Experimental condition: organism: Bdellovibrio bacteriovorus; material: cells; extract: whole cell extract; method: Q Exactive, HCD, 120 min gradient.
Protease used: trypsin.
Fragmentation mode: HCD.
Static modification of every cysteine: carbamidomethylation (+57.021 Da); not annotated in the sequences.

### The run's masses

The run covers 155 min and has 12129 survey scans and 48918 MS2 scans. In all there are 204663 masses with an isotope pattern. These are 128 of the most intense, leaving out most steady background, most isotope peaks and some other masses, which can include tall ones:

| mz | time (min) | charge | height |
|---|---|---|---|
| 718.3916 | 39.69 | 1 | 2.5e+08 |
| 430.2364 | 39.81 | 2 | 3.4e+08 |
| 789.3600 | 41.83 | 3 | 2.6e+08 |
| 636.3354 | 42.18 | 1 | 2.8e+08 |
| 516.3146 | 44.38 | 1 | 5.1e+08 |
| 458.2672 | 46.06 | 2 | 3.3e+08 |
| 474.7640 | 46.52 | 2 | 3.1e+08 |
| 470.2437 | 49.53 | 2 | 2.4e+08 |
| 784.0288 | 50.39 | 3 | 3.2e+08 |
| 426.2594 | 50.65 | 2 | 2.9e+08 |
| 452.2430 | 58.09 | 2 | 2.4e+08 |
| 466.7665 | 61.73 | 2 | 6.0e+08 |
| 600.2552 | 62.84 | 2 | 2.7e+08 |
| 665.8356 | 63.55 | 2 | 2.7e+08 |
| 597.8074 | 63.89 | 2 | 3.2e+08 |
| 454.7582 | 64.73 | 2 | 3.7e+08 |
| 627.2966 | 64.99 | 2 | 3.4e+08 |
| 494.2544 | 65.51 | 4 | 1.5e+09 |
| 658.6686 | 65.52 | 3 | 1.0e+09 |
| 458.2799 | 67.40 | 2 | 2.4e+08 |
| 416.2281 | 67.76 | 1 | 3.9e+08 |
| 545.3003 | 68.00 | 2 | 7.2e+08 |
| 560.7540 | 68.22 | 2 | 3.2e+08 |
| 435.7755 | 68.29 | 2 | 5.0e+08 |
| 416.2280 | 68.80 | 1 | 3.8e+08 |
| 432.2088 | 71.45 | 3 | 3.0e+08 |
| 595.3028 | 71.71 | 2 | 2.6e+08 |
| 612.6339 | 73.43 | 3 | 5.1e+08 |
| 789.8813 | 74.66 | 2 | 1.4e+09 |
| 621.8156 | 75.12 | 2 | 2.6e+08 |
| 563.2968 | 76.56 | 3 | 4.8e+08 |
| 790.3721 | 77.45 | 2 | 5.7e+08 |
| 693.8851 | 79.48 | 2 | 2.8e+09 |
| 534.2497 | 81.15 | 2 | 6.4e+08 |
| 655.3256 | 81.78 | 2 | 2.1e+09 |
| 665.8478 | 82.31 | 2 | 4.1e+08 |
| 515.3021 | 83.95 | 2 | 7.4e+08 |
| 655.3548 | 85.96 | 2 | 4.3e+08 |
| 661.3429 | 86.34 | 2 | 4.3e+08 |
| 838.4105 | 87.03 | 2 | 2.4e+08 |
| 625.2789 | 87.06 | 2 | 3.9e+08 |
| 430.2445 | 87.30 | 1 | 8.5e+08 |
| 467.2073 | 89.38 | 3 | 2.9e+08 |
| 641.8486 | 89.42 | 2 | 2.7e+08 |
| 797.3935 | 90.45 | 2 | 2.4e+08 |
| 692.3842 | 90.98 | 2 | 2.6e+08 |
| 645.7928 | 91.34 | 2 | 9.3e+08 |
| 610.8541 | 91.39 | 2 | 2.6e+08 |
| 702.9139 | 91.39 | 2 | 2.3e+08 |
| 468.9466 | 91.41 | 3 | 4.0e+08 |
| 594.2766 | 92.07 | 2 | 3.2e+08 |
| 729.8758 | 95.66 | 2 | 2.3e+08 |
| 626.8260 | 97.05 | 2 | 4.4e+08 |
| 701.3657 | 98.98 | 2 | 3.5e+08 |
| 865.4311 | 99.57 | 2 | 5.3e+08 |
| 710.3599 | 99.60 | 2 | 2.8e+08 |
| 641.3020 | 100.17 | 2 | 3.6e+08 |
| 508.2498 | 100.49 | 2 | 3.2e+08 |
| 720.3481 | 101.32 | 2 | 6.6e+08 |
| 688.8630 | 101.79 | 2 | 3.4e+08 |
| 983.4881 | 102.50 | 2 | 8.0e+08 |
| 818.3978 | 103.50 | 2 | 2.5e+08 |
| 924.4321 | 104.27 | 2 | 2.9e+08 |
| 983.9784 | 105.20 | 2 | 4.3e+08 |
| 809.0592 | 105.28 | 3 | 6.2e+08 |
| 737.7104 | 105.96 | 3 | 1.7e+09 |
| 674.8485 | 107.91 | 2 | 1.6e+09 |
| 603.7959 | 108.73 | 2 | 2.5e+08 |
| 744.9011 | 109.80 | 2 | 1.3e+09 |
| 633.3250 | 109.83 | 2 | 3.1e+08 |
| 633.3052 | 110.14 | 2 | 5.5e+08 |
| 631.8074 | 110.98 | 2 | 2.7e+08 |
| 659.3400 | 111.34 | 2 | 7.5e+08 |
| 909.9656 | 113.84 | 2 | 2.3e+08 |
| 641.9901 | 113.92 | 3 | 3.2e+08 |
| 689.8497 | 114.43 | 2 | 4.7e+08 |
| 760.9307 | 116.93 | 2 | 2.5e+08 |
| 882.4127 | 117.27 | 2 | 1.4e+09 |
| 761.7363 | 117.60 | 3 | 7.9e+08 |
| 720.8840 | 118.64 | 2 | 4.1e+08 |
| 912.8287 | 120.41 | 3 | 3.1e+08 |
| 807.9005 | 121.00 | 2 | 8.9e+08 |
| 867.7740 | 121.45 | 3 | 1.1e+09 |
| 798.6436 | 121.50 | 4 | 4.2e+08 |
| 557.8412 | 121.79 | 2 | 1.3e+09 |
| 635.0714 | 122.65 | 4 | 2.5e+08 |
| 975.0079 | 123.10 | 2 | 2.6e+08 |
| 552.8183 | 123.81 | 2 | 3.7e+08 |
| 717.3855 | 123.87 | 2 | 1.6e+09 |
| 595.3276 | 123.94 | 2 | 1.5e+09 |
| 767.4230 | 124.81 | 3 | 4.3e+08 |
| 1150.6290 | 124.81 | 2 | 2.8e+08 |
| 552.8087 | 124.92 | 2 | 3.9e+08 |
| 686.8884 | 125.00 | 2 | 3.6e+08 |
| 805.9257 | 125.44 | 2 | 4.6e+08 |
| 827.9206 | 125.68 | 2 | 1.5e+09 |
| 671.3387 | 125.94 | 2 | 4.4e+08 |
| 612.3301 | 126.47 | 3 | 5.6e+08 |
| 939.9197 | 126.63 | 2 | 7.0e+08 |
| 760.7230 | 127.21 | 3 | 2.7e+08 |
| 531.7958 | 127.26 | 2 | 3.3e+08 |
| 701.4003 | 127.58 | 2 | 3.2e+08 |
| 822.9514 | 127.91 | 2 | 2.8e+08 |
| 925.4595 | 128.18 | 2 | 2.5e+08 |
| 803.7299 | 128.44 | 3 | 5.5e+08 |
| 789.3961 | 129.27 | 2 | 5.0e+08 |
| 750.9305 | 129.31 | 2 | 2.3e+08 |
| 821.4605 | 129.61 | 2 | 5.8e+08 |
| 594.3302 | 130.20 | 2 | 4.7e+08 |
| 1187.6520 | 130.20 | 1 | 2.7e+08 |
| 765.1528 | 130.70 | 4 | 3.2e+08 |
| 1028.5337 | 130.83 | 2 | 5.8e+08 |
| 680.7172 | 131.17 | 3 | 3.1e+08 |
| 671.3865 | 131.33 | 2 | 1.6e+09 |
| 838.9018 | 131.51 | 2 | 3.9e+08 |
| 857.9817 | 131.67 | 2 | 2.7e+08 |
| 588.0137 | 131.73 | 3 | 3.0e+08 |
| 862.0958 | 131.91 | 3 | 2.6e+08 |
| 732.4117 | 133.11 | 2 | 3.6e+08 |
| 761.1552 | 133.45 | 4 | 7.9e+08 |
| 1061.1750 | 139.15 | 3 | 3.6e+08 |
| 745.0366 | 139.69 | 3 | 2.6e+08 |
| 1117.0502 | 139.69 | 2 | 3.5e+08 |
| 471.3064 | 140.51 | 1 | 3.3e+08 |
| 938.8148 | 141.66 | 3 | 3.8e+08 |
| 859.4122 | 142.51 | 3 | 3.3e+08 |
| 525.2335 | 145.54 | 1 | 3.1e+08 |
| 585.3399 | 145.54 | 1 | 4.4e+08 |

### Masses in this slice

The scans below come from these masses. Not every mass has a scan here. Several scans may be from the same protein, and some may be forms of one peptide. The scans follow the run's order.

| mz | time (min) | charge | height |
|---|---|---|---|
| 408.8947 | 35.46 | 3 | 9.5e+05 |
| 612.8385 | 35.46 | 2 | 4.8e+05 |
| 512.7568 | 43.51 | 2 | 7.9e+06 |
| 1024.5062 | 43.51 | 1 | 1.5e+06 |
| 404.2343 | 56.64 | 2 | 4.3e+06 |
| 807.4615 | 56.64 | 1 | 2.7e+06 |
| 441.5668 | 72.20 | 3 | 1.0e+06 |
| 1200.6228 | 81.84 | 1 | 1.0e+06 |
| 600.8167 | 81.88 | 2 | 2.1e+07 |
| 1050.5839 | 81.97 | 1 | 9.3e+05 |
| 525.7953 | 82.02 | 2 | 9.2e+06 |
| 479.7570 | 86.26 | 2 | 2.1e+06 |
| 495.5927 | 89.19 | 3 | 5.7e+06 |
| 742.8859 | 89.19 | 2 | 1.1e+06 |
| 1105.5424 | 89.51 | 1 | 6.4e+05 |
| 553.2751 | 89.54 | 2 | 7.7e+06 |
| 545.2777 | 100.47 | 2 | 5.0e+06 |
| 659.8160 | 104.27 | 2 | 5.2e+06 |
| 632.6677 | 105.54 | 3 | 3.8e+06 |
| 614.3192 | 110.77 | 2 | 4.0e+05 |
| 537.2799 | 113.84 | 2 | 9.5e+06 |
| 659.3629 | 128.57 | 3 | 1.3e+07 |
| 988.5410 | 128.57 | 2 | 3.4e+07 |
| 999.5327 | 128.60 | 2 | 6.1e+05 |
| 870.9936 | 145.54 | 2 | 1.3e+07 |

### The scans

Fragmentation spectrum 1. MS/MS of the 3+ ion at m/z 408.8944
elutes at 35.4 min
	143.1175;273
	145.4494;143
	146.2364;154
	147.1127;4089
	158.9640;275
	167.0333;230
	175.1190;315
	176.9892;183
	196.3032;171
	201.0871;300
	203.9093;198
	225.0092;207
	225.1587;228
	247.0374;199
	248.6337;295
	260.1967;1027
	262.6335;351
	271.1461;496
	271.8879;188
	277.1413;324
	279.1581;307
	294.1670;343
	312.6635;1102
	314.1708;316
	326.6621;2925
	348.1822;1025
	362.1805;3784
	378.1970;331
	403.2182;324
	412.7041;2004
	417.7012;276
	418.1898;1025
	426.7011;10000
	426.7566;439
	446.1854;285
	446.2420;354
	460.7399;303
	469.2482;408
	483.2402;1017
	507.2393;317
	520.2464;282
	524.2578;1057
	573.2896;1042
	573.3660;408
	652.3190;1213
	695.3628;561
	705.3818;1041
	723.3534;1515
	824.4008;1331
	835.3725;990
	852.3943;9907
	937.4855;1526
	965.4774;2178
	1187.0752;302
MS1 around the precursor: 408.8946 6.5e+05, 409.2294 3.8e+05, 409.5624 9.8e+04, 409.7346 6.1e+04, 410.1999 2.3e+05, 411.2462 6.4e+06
Best candidate: HRTEQAEIIK (99%)
From: oxoglutarate dehydrogenase (succinyl-transferring) (sucA, Q6MJP2)
Peak identities:
- 147.1127: y1
- 201.0871: AE internal
- 260.1967: y2
- 262.6335: b4++
- 277.1413: b2-NH3
- 294.1670: b2
- 314.1708: AEI internal
- 326.6621: b5++
- 362.1805: b6++
- 403.2182: p-NH3+++
- 418.1898: b7-NH3++
- 426.7011: b7++
- 483.2402: b8++
- 524.2578: b4
- 573.3660: y5
- 652.3190: b5
- 695.3628: a6
- 723.3534: b6
- 824.4008: a7
- 835.3725: b7-NH3
- 852.3943: b7
- 937.4855: a8
- 965.4774: b8

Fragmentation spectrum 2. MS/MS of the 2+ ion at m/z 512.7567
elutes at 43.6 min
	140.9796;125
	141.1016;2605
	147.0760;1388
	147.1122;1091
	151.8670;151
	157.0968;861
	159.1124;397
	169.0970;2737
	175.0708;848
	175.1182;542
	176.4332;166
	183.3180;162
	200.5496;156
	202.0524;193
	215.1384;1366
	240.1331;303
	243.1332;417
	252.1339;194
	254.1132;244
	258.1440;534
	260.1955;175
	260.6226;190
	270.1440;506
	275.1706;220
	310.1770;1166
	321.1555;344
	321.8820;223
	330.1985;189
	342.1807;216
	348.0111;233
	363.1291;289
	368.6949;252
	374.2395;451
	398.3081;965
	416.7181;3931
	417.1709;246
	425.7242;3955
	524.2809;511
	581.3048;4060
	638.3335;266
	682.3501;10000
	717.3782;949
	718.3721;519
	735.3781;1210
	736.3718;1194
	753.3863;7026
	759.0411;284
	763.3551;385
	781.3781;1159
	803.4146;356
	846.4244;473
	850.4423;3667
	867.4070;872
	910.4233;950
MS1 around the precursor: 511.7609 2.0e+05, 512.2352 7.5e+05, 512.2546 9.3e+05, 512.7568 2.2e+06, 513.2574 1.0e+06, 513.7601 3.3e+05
Best candidate: SSPATGSVYR (99%)
From: oxoglutarate dehydrogenase (succinyl-transferring) (sucA, Q6MJP2)
Peak identities:
- 141.1016: PA-CO internal
- 147.0760: a2
- 169.0970: PA internal
- 175.0708: b2
- 175.1182: y1
- 252.1339: PAT-H2O internal
- 254.1132: b3-H2O
- 270.1440: PAT internal
- 321.1555: y2-NH3
- 416.7181: y8-H2O++
- 425.7242: y8++
- 524.2809: y4
- 581.3048: y5
- 682.3501: y6
- 735.3781: y7-H2O
- 753.3863: y7
- 850.4423: y8

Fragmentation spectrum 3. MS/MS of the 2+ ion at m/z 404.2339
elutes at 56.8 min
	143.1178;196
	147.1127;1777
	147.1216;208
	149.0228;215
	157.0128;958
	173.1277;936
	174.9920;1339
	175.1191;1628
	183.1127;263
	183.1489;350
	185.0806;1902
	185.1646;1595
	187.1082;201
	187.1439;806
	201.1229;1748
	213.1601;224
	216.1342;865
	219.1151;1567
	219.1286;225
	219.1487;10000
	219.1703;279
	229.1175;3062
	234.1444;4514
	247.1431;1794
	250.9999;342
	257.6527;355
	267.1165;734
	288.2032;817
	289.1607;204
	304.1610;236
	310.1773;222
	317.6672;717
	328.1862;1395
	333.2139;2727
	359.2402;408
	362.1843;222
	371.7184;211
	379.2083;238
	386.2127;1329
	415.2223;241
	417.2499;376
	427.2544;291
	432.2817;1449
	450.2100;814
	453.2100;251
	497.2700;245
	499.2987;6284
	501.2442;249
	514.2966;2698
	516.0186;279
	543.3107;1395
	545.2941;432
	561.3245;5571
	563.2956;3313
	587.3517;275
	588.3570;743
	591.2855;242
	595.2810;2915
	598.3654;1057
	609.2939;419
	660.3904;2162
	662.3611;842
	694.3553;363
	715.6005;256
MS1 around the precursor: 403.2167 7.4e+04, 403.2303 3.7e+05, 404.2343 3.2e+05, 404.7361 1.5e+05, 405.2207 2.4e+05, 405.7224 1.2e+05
Best candidate: FVEVVSK (99%)
From: oxoglutarate dehydrogenase (succinyl-transferring) (sucA, Q6MJP2)
Peak identities:
- 147.1127: y1
- 187.1082: VS internal
- 201.1229: VE-CO internal
- 216.1342: y2-H2O
- 219.1487: a2
- 229.1175: VE internal
- 234.1444: y2
- 247.1431: b2
- 310.1773: VEV-H2O internal
- 328.1862: VEV internal
- 333.2139: y3
- 427.2544: VEVV internal
- 432.2817: y4
- 543.3107: y5-H2O
- 561.3245: y5
- 660.3904: y6

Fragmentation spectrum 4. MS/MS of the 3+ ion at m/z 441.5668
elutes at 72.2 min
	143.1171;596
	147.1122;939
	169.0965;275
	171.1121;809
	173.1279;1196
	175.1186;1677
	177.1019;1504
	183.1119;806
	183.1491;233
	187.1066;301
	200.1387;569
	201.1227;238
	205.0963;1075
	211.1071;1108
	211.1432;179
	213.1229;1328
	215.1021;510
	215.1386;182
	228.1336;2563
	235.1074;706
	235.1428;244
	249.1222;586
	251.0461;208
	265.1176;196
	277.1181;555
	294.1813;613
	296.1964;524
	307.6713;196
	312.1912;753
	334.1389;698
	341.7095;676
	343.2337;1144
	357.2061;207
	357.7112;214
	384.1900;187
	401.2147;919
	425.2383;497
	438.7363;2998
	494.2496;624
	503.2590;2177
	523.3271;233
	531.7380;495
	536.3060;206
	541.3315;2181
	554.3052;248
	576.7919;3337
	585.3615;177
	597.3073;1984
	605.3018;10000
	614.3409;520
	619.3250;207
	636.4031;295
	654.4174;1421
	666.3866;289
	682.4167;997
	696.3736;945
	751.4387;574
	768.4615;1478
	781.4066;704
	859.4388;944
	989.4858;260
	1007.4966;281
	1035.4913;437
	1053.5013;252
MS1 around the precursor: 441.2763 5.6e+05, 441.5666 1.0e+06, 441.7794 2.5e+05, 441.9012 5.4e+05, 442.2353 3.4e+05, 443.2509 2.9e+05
Best candidate: LGFEYVGRPER (99%)
From: oxoglutarate dehydrogenase (succinyl-transferring) (sucA, Q6MJP2)
Peak identities:
- 143.1171: a2
- 171.1121: b2
- 175.1186: y1
- 177.1019: GF-CO internal
- 205.0963: GF internal
- 249.1222: FE-CO internal
- 277.1181: FE internal
- 307.6713: y5++
- 334.1389: GFE internal
- 357.2061: y6++
- 384.1900: y3-NH3
- 401.2147: y3
- 438.7363: y7++
- 494.2496: y8-H2O++
- 503.2590: y8++
- 576.7919: y9++
- 597.3073: y5-NH3
- 605.3018: y10++
- 614.3409: y5
- 696.3736: y6-NH3
- 859.4388: y7-NH3
Probably mixed in: LNITPPVK/2 at m/z 441.28, with y1 147.1122, b2 228.1336, y3 343.2337, y5 541.3315, y6 654.4174, y7 768.4615

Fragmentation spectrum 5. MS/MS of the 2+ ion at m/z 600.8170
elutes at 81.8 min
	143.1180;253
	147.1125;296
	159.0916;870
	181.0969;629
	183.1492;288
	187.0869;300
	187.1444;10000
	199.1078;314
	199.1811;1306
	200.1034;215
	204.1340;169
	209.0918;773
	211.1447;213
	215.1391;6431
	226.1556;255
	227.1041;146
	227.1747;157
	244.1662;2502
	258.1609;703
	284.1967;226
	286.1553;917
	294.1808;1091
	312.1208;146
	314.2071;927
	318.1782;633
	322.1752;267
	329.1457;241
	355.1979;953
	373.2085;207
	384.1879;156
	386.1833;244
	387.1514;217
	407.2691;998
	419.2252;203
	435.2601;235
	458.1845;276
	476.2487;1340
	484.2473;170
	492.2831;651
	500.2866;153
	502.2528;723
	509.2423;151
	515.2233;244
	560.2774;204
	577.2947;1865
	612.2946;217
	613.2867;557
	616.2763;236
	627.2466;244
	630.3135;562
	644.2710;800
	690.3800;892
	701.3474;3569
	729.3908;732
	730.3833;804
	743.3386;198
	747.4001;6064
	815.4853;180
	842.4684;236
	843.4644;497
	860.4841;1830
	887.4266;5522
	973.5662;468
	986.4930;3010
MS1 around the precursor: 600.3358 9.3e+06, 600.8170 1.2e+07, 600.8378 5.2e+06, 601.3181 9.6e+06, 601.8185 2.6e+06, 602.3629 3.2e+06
Best candidate: TLVWAQEEPK (99%)
From: oxoglutarate dehydrogenase (succinyl-transferring) (sucA, Q6MJP2)
Peak identities:
- 147.1125: y1
- 159.0916: Imm-W
- 187.1444: a2
- 200.1034: AQ internal
- 215.1391: b2
- 226.1556: y2-H2O
- 244.1662: y2
- 258.1609: VW-CO internal
- 286.1553: VW internal
- 314.2071: b3
- 329.1457: AQE internal
- 355.1979: y3-H2O
- 373.2085: y3
- 386.1833: WAQ internal
- 387.1514: QEE internal
- 500.2866: b4
- 502.2528: y4
- 515.2233: WAQE internal
- 612.2946: y5-H2O
- 613.2867: y5-NH3
- 630.3135: y5
- 701.3474: y6
- 887.4266: y7
- 986.4930: y8
Probably mixed in: EPIIGLTGTNGK/2 at m/z 600.34, with y2 204.1340, b2 227.1041, y3 318.1782, y4 419.2252, y5 476.2487, y6 577.2947, y7 690.3800, y8 747.4001, y9 860.4841, y10 973.5662

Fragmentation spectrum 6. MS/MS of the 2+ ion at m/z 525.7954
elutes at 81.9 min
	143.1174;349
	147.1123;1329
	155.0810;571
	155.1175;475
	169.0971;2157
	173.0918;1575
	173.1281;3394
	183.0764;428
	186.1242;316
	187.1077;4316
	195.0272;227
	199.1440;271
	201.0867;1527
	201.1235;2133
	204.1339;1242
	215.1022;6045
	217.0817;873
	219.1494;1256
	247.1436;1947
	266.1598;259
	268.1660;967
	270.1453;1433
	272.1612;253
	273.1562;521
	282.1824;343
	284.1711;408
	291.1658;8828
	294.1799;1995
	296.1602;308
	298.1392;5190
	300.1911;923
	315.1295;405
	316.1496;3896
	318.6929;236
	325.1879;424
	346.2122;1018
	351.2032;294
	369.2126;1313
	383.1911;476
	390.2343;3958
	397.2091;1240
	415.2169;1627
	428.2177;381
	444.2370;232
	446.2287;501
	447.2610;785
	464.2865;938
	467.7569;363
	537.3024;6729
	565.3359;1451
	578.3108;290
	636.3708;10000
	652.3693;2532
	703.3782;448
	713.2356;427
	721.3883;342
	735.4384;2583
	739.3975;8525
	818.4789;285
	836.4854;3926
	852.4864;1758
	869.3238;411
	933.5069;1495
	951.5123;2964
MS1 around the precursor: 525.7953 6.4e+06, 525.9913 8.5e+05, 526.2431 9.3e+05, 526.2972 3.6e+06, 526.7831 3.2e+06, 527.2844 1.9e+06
Best candidate: VDTVVFVSGK (99%)
From: oxoglutarate dehydrogenase (succinyl-transferring) (sucA, Q6MJP2)
Peak identities:
- 147.1123: y1
- 173.1281: TV-CO internal
- 186.1242: y2-H2O
- 187.1077: a2
- 199.1440: VV internal
- 201.1235: TV internal
- 204.1339: y2
- 215.1022: b2
- 217.0817: DT internal
- 219.1494: VF-CO internal
- 247.1436: VF internal
- 273.1562: y3-H2O
- 282.1824: TVV-H2O internal
- 291.1658: y3
- 298.1392: b3-H2O
- 300.1911: TVV internal
- 316.1496: b3
- 346.2122: VVF internal
- 390.2343: y4
- 397.2091: b4-H2O
- 415.2169: b4
- 447.2610: TVVF internal
- 537.3024: y5
- 636.3708: y6
- 735.4384: y7
- 818.4789: y8-H2O
- 836.4854: y8
- 933.5069: y9-H2O
- 951.5123: y9
Probably mixed in: EAISSTGIFK/2 at m/z 526.79, with b2 201.0867, y2 294.1799, y4 464.2865, y5 565.3359, y6 652.3693, y7 739.3975, y8 852.4864

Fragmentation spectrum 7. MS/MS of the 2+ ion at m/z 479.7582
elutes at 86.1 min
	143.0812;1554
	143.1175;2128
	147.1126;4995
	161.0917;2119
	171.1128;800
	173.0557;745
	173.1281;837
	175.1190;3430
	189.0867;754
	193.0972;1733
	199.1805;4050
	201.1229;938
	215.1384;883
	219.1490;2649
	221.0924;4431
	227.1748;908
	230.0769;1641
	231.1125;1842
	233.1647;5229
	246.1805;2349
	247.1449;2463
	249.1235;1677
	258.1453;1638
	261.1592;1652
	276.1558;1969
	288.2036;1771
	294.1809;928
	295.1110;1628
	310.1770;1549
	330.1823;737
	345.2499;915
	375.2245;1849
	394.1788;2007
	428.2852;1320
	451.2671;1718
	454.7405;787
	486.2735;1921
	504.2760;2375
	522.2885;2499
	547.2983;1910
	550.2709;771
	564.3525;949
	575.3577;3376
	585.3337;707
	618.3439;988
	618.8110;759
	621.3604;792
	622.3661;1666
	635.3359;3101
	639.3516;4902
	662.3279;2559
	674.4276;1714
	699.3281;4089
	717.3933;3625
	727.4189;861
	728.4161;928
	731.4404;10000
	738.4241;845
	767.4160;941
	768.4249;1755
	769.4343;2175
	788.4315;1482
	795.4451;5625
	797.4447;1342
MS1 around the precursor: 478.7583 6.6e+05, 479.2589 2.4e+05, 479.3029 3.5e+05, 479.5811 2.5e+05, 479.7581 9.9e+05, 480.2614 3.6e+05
Best candidate: YGVFM(ox)VVK (99%)
From: FecR protein domain-containing protein (Bd2642, Q6MJX4)
Peak identities:
- 147.1126: y1
- 193.0972: a2
- 221.0924: b2
- 246.1805: y2
- 345.2499: y3
- 428.2852: y4-CH4SO
- 575.3577: y5-CH4SO
- 639.3516: y5
- 674.4276: y6-CH4SO
- 731.4404: y7-CH4SO
- 738.4241: y6
- 795.4451: y7

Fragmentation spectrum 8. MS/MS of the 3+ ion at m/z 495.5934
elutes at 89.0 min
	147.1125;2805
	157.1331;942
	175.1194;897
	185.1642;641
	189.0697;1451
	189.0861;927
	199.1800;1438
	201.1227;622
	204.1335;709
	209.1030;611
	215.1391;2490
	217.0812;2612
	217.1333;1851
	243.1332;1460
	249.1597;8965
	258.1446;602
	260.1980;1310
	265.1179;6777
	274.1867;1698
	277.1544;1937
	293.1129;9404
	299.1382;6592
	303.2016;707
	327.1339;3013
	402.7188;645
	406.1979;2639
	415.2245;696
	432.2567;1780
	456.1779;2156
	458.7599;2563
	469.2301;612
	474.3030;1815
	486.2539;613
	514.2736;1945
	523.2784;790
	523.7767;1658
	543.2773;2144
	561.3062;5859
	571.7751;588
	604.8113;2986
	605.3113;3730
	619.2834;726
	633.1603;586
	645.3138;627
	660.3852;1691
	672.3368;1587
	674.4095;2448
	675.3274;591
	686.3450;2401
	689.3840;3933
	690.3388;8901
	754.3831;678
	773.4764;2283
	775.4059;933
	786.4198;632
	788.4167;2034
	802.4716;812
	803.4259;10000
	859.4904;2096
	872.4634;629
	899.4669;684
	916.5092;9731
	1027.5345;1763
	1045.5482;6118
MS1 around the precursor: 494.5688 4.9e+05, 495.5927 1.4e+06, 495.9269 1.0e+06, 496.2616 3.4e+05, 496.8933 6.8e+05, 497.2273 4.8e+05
Best candidate: LYYELLEEREK (99%)
From: oxoglutarate dehydrogenase (succinyl-transferring) (sucA, Q6MJP2)
Peak identities:
- 147.1125: y1
- 215.1391: EL-CO internal
- 243.1332: EL internal
- 249.1597: a2
- 258.1446: y2-H2O
- 265.1179: YE-CO internal
- 277.1544: b2
- 293.1129: YE internal
- 299.1382: YY-CO internal
- 327.1339: YY internal
- 406.1979: YEL internal
- 432.2567: y3
- 456.1779: YYE internal
- 458.7599: y7++
- 514.2736: y8-H2O++
- 523.2784: y8++
- 604.8113: y9++
- 605.3113: b9++
- 672.3368: y5-H2O
- 686.3450: y10++
- 690.3388: y5
- 803.4259: y6
- 916.5092: y7
- 1027.5345: y8-H2O
- 1045.5482: y8

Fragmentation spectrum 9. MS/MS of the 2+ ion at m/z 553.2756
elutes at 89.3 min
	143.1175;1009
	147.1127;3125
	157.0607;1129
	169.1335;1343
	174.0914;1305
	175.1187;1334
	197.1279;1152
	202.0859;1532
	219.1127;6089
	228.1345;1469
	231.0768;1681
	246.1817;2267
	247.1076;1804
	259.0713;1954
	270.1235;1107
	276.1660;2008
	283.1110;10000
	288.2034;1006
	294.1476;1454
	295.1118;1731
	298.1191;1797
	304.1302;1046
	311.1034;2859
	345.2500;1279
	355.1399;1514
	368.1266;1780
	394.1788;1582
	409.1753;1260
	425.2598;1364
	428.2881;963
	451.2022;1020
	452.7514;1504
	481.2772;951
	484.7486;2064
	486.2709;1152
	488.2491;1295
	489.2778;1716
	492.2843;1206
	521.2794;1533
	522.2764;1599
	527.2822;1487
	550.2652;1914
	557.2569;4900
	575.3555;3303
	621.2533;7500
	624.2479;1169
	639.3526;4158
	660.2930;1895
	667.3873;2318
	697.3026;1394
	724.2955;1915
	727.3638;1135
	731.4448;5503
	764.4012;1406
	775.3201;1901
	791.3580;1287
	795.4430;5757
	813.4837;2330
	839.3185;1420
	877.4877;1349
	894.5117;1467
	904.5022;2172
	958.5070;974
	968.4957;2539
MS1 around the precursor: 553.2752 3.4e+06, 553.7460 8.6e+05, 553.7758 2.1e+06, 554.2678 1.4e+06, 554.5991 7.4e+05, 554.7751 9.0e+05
Relative to scan 7, the neutral mass is about 147.03 Da heavier. Recurring here: that scan's y1, y2, y3, y5 and y7. Moved by the same mass: scan 7's b2 to 368.1266 (b3 here).
Best candidate: M(ox)YGVFM(ox)VVK (99%)
From: FecR protein domain-containing protein (Bd2642, Q6MJX4)
Peak identities:
- 147.1127: y1
- 246.1817: y2
- 247.1076: b2-CH4SO
- 283.1110: a2
- 304.1302: b3-CH4SO
- 311.1034: b2
- 345.2500: y3
- 368.1266: b3
- 394.1788: VFM(ox) internal
- 428.2881: y4-CH4SO
- 451.2022: GVFM(ox) internal
- 492.2843: y4
- 550.2652: b5-CH4SO
- 575.3555: y5-CH4SO
- 639.3526: y5
- 697.3026: b6-CH4SO
- 731.4448: y7-CH4SO
- 795.4430: y7
- 894.5117: y8-CH4SO
- 958.5070: y8

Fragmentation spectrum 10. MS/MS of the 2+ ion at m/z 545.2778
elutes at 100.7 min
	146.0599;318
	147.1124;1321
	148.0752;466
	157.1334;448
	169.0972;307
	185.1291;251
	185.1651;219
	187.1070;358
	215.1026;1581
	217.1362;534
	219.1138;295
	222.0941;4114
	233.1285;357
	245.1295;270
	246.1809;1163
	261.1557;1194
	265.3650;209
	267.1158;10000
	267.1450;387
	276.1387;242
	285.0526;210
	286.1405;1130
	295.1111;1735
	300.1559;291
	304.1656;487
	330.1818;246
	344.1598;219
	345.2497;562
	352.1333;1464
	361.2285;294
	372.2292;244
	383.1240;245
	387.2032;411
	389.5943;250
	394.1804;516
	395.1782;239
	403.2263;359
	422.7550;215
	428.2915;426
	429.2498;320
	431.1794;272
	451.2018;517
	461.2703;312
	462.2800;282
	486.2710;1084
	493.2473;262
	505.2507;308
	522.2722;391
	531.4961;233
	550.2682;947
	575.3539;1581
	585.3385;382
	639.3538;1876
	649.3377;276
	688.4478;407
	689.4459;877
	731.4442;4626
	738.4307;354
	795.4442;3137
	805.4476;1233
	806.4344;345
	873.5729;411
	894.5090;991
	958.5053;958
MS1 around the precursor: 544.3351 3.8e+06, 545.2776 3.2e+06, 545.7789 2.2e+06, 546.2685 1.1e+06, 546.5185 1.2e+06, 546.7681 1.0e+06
Against scan 9, this peptide measures about 16.00 Da lighter. The peaks in common include scan 9's y1, y2, y3, y5, y7 and y8. Moved by the same mass: that scan's b2 to 295.1111, b3 to 352.1333.
Best candidate: MYGVFM(ox)VVK (99%)
From: FecR protein domain-containing protein (Bd2642, Q6MJX4)
Peak identities:
- 147.1124: y1
- 246.1809: y2
- 267.1158: a2
- 295.1111: b2
- 304.1656: GVF internal
- 345.2497: y3
- 352.1333: b3
- 394.1804: VFM(ox) internal
- 451.2018: b4
- 493.2473: VFM(ox)V internal
- 575.3539: y5-CH4SO
- 639.3538: y5
- 731.4442: y7-CH4SO
- 738.4307: y6
- 795.4442: y7
- 894.5090: y8-CH4SO
- 958.5053: y8

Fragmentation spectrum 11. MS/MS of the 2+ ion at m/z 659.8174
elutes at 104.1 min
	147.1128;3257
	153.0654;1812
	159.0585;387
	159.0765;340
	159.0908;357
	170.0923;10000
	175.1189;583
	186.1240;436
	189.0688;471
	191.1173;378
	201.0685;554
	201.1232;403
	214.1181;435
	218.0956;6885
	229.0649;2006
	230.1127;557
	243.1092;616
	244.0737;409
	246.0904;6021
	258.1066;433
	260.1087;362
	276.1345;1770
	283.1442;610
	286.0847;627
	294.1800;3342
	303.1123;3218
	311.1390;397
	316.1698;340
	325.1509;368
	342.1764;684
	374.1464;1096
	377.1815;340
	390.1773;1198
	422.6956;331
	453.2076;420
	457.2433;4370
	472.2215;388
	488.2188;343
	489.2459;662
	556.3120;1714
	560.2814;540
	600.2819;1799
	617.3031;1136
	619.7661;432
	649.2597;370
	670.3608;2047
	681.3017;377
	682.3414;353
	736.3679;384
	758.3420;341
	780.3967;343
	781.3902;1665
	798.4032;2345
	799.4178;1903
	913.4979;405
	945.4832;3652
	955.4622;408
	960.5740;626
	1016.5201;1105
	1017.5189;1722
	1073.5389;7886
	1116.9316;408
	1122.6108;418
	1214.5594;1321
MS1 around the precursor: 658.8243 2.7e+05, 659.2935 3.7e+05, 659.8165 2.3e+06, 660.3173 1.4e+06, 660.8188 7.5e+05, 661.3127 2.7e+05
Best candidate: NMGAFQNVYFK (99%)
From: oxoglutarate dehydrogenase (succinyl-transferring) (sucA, Q6MJP2)
Peak identities:
- 147.1128: y1
- 186.1240: NV-CO internal
- 189.0688: MG internal
- 214.1181: NV internal
- 218.0956: a2
- 229.0649: b2-NH3
- 243.1092: QN internal
- 246.0904: b2
- 276.1345: FQ internal
- 283.1442: YF-CO internal
- 286.0847: b3-NH3
- 294.1800: y2
- 303.1123: b3
- 311.1390: YF internal
- 342.1764: QNV internal
- 374.1464: b4
- 377.1815: NVY internal
- 390.1773: FQN internal
- 457.2433: y3
- 489.2459: FQNV internal
- 556.3120: y4
- 670.3608: y5
- 781.3902: y6-NH3
- 945.4832: y7
- 1016.5201: y8
- 1073.5389: y9

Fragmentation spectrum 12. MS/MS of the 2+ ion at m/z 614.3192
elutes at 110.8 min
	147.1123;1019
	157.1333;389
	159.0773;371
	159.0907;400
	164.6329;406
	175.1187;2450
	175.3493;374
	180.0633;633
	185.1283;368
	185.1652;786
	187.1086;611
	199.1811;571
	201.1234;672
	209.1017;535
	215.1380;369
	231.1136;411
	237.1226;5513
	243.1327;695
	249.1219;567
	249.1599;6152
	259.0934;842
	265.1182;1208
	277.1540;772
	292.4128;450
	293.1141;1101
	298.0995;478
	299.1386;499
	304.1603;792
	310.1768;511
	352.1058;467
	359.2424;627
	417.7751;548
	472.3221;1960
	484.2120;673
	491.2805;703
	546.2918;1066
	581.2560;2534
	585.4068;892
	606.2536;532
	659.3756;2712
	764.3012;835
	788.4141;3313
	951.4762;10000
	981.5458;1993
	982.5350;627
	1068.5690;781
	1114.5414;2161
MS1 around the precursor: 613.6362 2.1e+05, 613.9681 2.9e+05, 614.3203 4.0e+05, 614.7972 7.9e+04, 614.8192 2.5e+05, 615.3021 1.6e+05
Against scan 8, this peptide measures about 257.13 Da lighter. The peaks in common include scan 8's b2. Shifted by that mass: scan 8's y3 to 175.1187 (y1 here), y6 to 546.2918 (y4 here), y7 to 659.3756 (y5 here), y8 to 788.4141 (y6 here).
Best candidate: LYYELLEER (99%)
From: oxoglutarate dehydrogenase (succinyl-transferring) (sucA, Q6MJP2)
Peak identities:
- 175.1187: y1
- 215.1380: EL-CO internal
- 243.1327: EL internal
- 249.1599: a2
- 259.0934: EE internal
- 265.1182: YE-CO internal
- 277.1540: b2
- 293.1141: YE internal
- 304.1603: y2
- 546.2918: y4
- 659.3756: y5
- 788.4141: y6
- 951.4762: y7
- 1114.5414: y8

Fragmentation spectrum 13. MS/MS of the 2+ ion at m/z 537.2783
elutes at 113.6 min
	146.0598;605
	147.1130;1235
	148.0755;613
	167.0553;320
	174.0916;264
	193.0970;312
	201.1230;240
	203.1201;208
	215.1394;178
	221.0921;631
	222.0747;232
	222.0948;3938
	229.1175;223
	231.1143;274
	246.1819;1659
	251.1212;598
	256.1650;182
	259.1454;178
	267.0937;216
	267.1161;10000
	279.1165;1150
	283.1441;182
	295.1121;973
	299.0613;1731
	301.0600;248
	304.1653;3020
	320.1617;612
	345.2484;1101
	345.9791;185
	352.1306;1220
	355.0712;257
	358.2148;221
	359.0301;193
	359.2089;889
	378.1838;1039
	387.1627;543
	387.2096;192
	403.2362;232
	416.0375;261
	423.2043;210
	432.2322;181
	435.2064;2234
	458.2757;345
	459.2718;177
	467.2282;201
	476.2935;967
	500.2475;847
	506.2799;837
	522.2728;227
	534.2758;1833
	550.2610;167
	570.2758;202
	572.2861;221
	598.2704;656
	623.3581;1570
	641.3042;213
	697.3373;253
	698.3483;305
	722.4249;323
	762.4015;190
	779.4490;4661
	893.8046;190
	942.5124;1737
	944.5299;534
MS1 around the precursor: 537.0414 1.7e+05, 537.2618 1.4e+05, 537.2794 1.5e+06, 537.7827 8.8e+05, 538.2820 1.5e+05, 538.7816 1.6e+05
Relative to scan 10, this peptide measures about 16.00 Da lighter. Shared peaks include scan 10's b2, b3, y1, y2 and y3. Moved by the same mass: scan 10's y5 to 623.3581, y6 to 722.4249, y7 to 779.4490, y8 to 942.5124.
Best candidate: MYGVFMVVK (99%)
From: FecR protein domain-containing protein (Bd2642, Q6MJX4)
Peak identities:
- 147.1130: y1
- 193.0970: YG-CO internal
- 203.1201: MV-CO internal
- 221.0921: YG internal
- 231.1143: MV internal
- 246.1819: y2
- 251.1212: FM-CO internal
- 267.1161: a2
- 279.1165: FM internal
- 295.1121: b2
- 304.1653: GVF internal
- 320.1617: YGV internal
- 345.2484: y3
- 352.1306: b3
- 378.1838: VFM internal
- 435.2064: GVFM internal
- 467.2282: YGVF internal
- 476.2935: y4
- 570.2758: a5
- 598.2704: b5
- 623.3581: y5
- 722.4249: y6
- 779.4490: y7
- 942.5124: y8

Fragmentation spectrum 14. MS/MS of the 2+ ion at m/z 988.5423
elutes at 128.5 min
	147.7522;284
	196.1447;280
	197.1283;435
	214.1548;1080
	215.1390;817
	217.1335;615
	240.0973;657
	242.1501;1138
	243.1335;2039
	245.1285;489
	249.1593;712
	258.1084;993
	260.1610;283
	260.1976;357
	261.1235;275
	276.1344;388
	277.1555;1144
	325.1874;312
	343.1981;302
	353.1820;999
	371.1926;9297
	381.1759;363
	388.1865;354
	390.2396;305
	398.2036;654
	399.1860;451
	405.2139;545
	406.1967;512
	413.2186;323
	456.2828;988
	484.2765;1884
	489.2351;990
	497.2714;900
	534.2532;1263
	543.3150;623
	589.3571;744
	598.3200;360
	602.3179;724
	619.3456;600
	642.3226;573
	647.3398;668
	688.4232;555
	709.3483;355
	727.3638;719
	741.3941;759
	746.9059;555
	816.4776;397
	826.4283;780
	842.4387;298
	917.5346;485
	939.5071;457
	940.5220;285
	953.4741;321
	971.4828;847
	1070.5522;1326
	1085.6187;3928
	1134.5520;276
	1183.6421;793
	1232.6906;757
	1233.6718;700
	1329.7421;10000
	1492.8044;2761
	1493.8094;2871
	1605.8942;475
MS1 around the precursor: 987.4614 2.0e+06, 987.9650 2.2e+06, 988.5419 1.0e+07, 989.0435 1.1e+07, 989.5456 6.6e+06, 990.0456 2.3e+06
Best candidate: LEQIYPFPATQVTEVLK (99%)
From: oxoglutarate dehydrogenase (succinyl-transferring) (sucA, Q6MJP2)
Peak identities:
- 214.1548: QI-CO internal
- 215.1390: a2
- 217.1335: PF-CO internal
- 240.0973: EQ-H2O internal
- 242.1501: QI internal
- 243.1335: b2
- 245.1285: PF internal
- 249.1593: IY-CO internal
- 258.1084: EQ internal
- 260.1976: y2
- 261.1235: YP internal
- 277.1555: IY internal
- 343.1981: a3
- 353.1820: b3-H2O
- 371.1926: b3
- 398.2036: PATQ internal
- 405.2139: QIY internal
- 413.2186: PFPA internal
- 456.2828: a4
- 484.2765: b4
- 497.2714: PATQV internal
- 534.2532: EQIY internal
- 543.3150: y10++
- 589.3571: y5
- 598.3200: PATQVT internal
- 619.3456: a5
- 642.3226: PFPATQ internal
- 647.3398: b5
- 688.4232: y6
- 727.3638: b6-NH3
- 746.9059: y13++
- 816.4776: y7
- 917.5346: y8
- 971.4828: b8-NH3
- 1085.6187: y10
- 1232.6906: y11
- 1329.7421: y12
- 1492.8044: y13
- 1493.8094: y13 13C
- 1605.8942: y14

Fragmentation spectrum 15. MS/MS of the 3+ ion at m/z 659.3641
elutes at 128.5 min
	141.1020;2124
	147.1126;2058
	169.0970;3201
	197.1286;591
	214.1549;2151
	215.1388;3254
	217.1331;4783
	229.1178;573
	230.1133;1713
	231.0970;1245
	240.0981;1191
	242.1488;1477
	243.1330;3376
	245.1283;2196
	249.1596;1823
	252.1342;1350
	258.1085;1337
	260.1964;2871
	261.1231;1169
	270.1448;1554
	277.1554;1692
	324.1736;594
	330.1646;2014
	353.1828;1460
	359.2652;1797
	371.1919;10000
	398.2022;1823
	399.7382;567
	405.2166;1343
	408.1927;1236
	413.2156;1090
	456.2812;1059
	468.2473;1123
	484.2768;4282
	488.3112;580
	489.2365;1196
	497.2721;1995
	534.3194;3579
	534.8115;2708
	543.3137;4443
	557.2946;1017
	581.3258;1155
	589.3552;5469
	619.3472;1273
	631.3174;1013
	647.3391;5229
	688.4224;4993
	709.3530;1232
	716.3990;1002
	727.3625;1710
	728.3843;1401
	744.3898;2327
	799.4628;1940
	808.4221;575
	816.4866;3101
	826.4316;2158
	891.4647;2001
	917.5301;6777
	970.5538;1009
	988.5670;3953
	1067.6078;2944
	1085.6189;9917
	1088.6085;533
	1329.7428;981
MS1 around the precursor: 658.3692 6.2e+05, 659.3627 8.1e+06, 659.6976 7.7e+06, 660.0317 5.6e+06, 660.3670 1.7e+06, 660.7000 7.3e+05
Same neutral mass as scan 14, at another charge and at about the same time. Shared peaks include that scan's y2, y5, y6, y7, y8, y10, y10++ and y12.
Best candidate: LEQIYPFPATQVTEVLK (99%)
From: oxoglutarate dehydrogenase (succinyl-transferring) (sucA, Q6MJP2)
Peak identities:
- 141.1020: PA-CO internal
- 147.1126: y1
- 169.0970: PA internal
- 214.1549: QI-CO internal
- 215.1388: a2
- 217.1331: PF-CO internal
- 229.1178: EV internal
- 230.1133: TQ internal
- 231.0970: TE internal
- 240.0981: EQ-H2O internal
- 242.1488: QI internal
- 243.1330: b2
- 245.1283: PF internal
- 249.1596: IY-CO internal
- 252.1342: PAT-H2O internal
- 258.1085: EQ internal
- 260.1964: y2
- 261.1231: YP internal
- 270.1448: PAT internal
- 277.1554: IY internal
- 330.1646: VTE internal
- 353.1828: b3-H2O
- 359.2652: y3
- 371.1919: b3
- 398.2022: PATQ internal
- 399.7382: y7-H2O++
- 408.1927: YPF internal
- 413.2156: PFPA internal
- 456.2812: a4
- 484.2768: b4
- 488.3112: y4
- 497.2721: PATQV internal
- 543.3137: y10++
- 589.3552: y5
- 619.3472: a5
- 647.3391: b5
- 688.4224: y6
- 716.3990: a6
- 727.3625: b6-NH3
- 744.3898: b6
- 799.4628: y7-NH3
- 816.4866: y7
- 891.4647: b7
- 917.5301: y8
- 970.5538: y9-H2O
- 988.5670: y9
- 1067.6078: y10-H2O
- 1085.6189: y10
- 1329.7428: y12

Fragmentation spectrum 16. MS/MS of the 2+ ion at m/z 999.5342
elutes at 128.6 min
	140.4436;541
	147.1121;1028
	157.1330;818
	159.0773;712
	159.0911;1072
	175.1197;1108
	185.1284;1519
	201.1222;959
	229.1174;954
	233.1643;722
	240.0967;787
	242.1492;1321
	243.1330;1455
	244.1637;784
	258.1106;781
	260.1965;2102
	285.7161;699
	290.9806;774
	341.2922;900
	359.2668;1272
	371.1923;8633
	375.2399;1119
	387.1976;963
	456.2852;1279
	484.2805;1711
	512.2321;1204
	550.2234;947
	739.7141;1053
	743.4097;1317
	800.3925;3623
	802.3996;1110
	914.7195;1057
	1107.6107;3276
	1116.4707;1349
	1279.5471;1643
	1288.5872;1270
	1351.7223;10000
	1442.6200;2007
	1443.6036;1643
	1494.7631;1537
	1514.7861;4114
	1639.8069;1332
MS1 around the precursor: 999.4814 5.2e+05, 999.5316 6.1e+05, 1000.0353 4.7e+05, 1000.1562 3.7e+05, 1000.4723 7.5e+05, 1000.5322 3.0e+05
Against scan 15, the neutral mass is about 21.98 Da heavier. The peaks in common include that scan's b2, b3, b4, y1, y2 and y3. Shifted by that mass: scan 15's y10 to 1107.6107, y12 to 1351.7223.
Best candidate: LEQIYPFPATQVTEVLK with a sodium ion in place of a proton (+21.982 Da); the site is not settled (90%)
From: oxoglutarate dehydrogenase (succinyl-transferring) (sucA, Q6MJP2)
Peak identities:
- 147.1121: y1
- 201.1222: VT internal
- 240.0967: EQ-H2O internal
- 242.1492: QI internal
- 243.1330: b2
- 258.1106: EQ internal
- 260.1965: y2
- 359.2668: y3
- 371.1923: b3
- 456.2852: a4
- 484.2805: b4
- 1107.6107: y10
- 1351.7223: y12
- 1514.7861: y13
- 1639.8069: b14

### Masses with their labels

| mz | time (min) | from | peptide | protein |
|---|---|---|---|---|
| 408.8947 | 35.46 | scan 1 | HRTEQAEIIK | sucA |
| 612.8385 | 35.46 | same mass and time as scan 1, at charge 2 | HRTEQAEIIK | sucA |
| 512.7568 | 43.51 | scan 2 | SSPATGSVYR | sucA |
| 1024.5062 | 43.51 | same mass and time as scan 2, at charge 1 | SSPATGSVYR | sucA |
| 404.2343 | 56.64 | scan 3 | FVEVVSK | sucA |
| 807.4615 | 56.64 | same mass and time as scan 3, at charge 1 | FVEVVSK | sucA |
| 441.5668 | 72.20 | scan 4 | LGFEYVGRPER | sucA |
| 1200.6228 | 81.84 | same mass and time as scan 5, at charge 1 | TLVWAQEEPK | sucA |
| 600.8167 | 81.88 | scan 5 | TLVWAQEEPK | sucA |
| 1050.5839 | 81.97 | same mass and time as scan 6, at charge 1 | VDTVVFVSGK | sucA |
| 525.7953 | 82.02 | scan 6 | VDTVVFVSGK | sucA |
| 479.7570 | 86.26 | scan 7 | YGVFM(ox)VVK | FecR protein domain-containing protein (Q6MJX4) |
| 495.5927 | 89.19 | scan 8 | LYYELLEEREK | sucA |
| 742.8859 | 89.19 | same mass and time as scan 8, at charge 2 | LYYELLEEREK | sucA |
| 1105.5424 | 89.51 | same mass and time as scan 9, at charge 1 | M(ox)YGVFM(ox)VVK | FecR protein domain-containing protein (Q6MJX4) |
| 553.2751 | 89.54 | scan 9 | M(ox)YGVFM(ox)VVK | FecR protein domain-containing protein (Q6MJX4) |
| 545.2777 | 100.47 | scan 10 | MYGVFM(ox)VVK | FecR protein domain-containing protein (Q6MJX4) |
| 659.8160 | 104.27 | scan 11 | NMGAFQNVYFK | sucA |
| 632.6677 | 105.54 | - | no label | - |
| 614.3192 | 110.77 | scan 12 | LYYELLEER | sucA |
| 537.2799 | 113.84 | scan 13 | MYGVFMVVK | FecR protein domain-containing protein (Q6MJX4) |
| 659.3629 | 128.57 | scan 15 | LEQIYPFPATQVTEVLK | sucA |
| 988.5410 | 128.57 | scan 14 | LEQIYPFPATQVTEVLK | sucA |
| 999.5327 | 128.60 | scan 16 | LEQIYPFPATQVTEVLK plus a sodium ion in place of a proton (+21.982 Da), site not determined | sucA |
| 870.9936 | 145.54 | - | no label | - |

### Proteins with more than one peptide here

- Scans 1, 2, 3, 4, 5, 6, 8, 11, 12, 14, 15 and 16: 10 peptides of oxoglutarate dehydrogenase (succinyl-transferring) (sucA, Q6MJP2). These scans cover residues 780-800, 811-827, 834-861 and 866-896 of its 901 residues.
- Scans 7, 9, 10 and 13: 2 peptides of FecR protein domain-containing protein (Bd2642, Q6MJX4). These scans cover residues 22-30 of its 305 residues.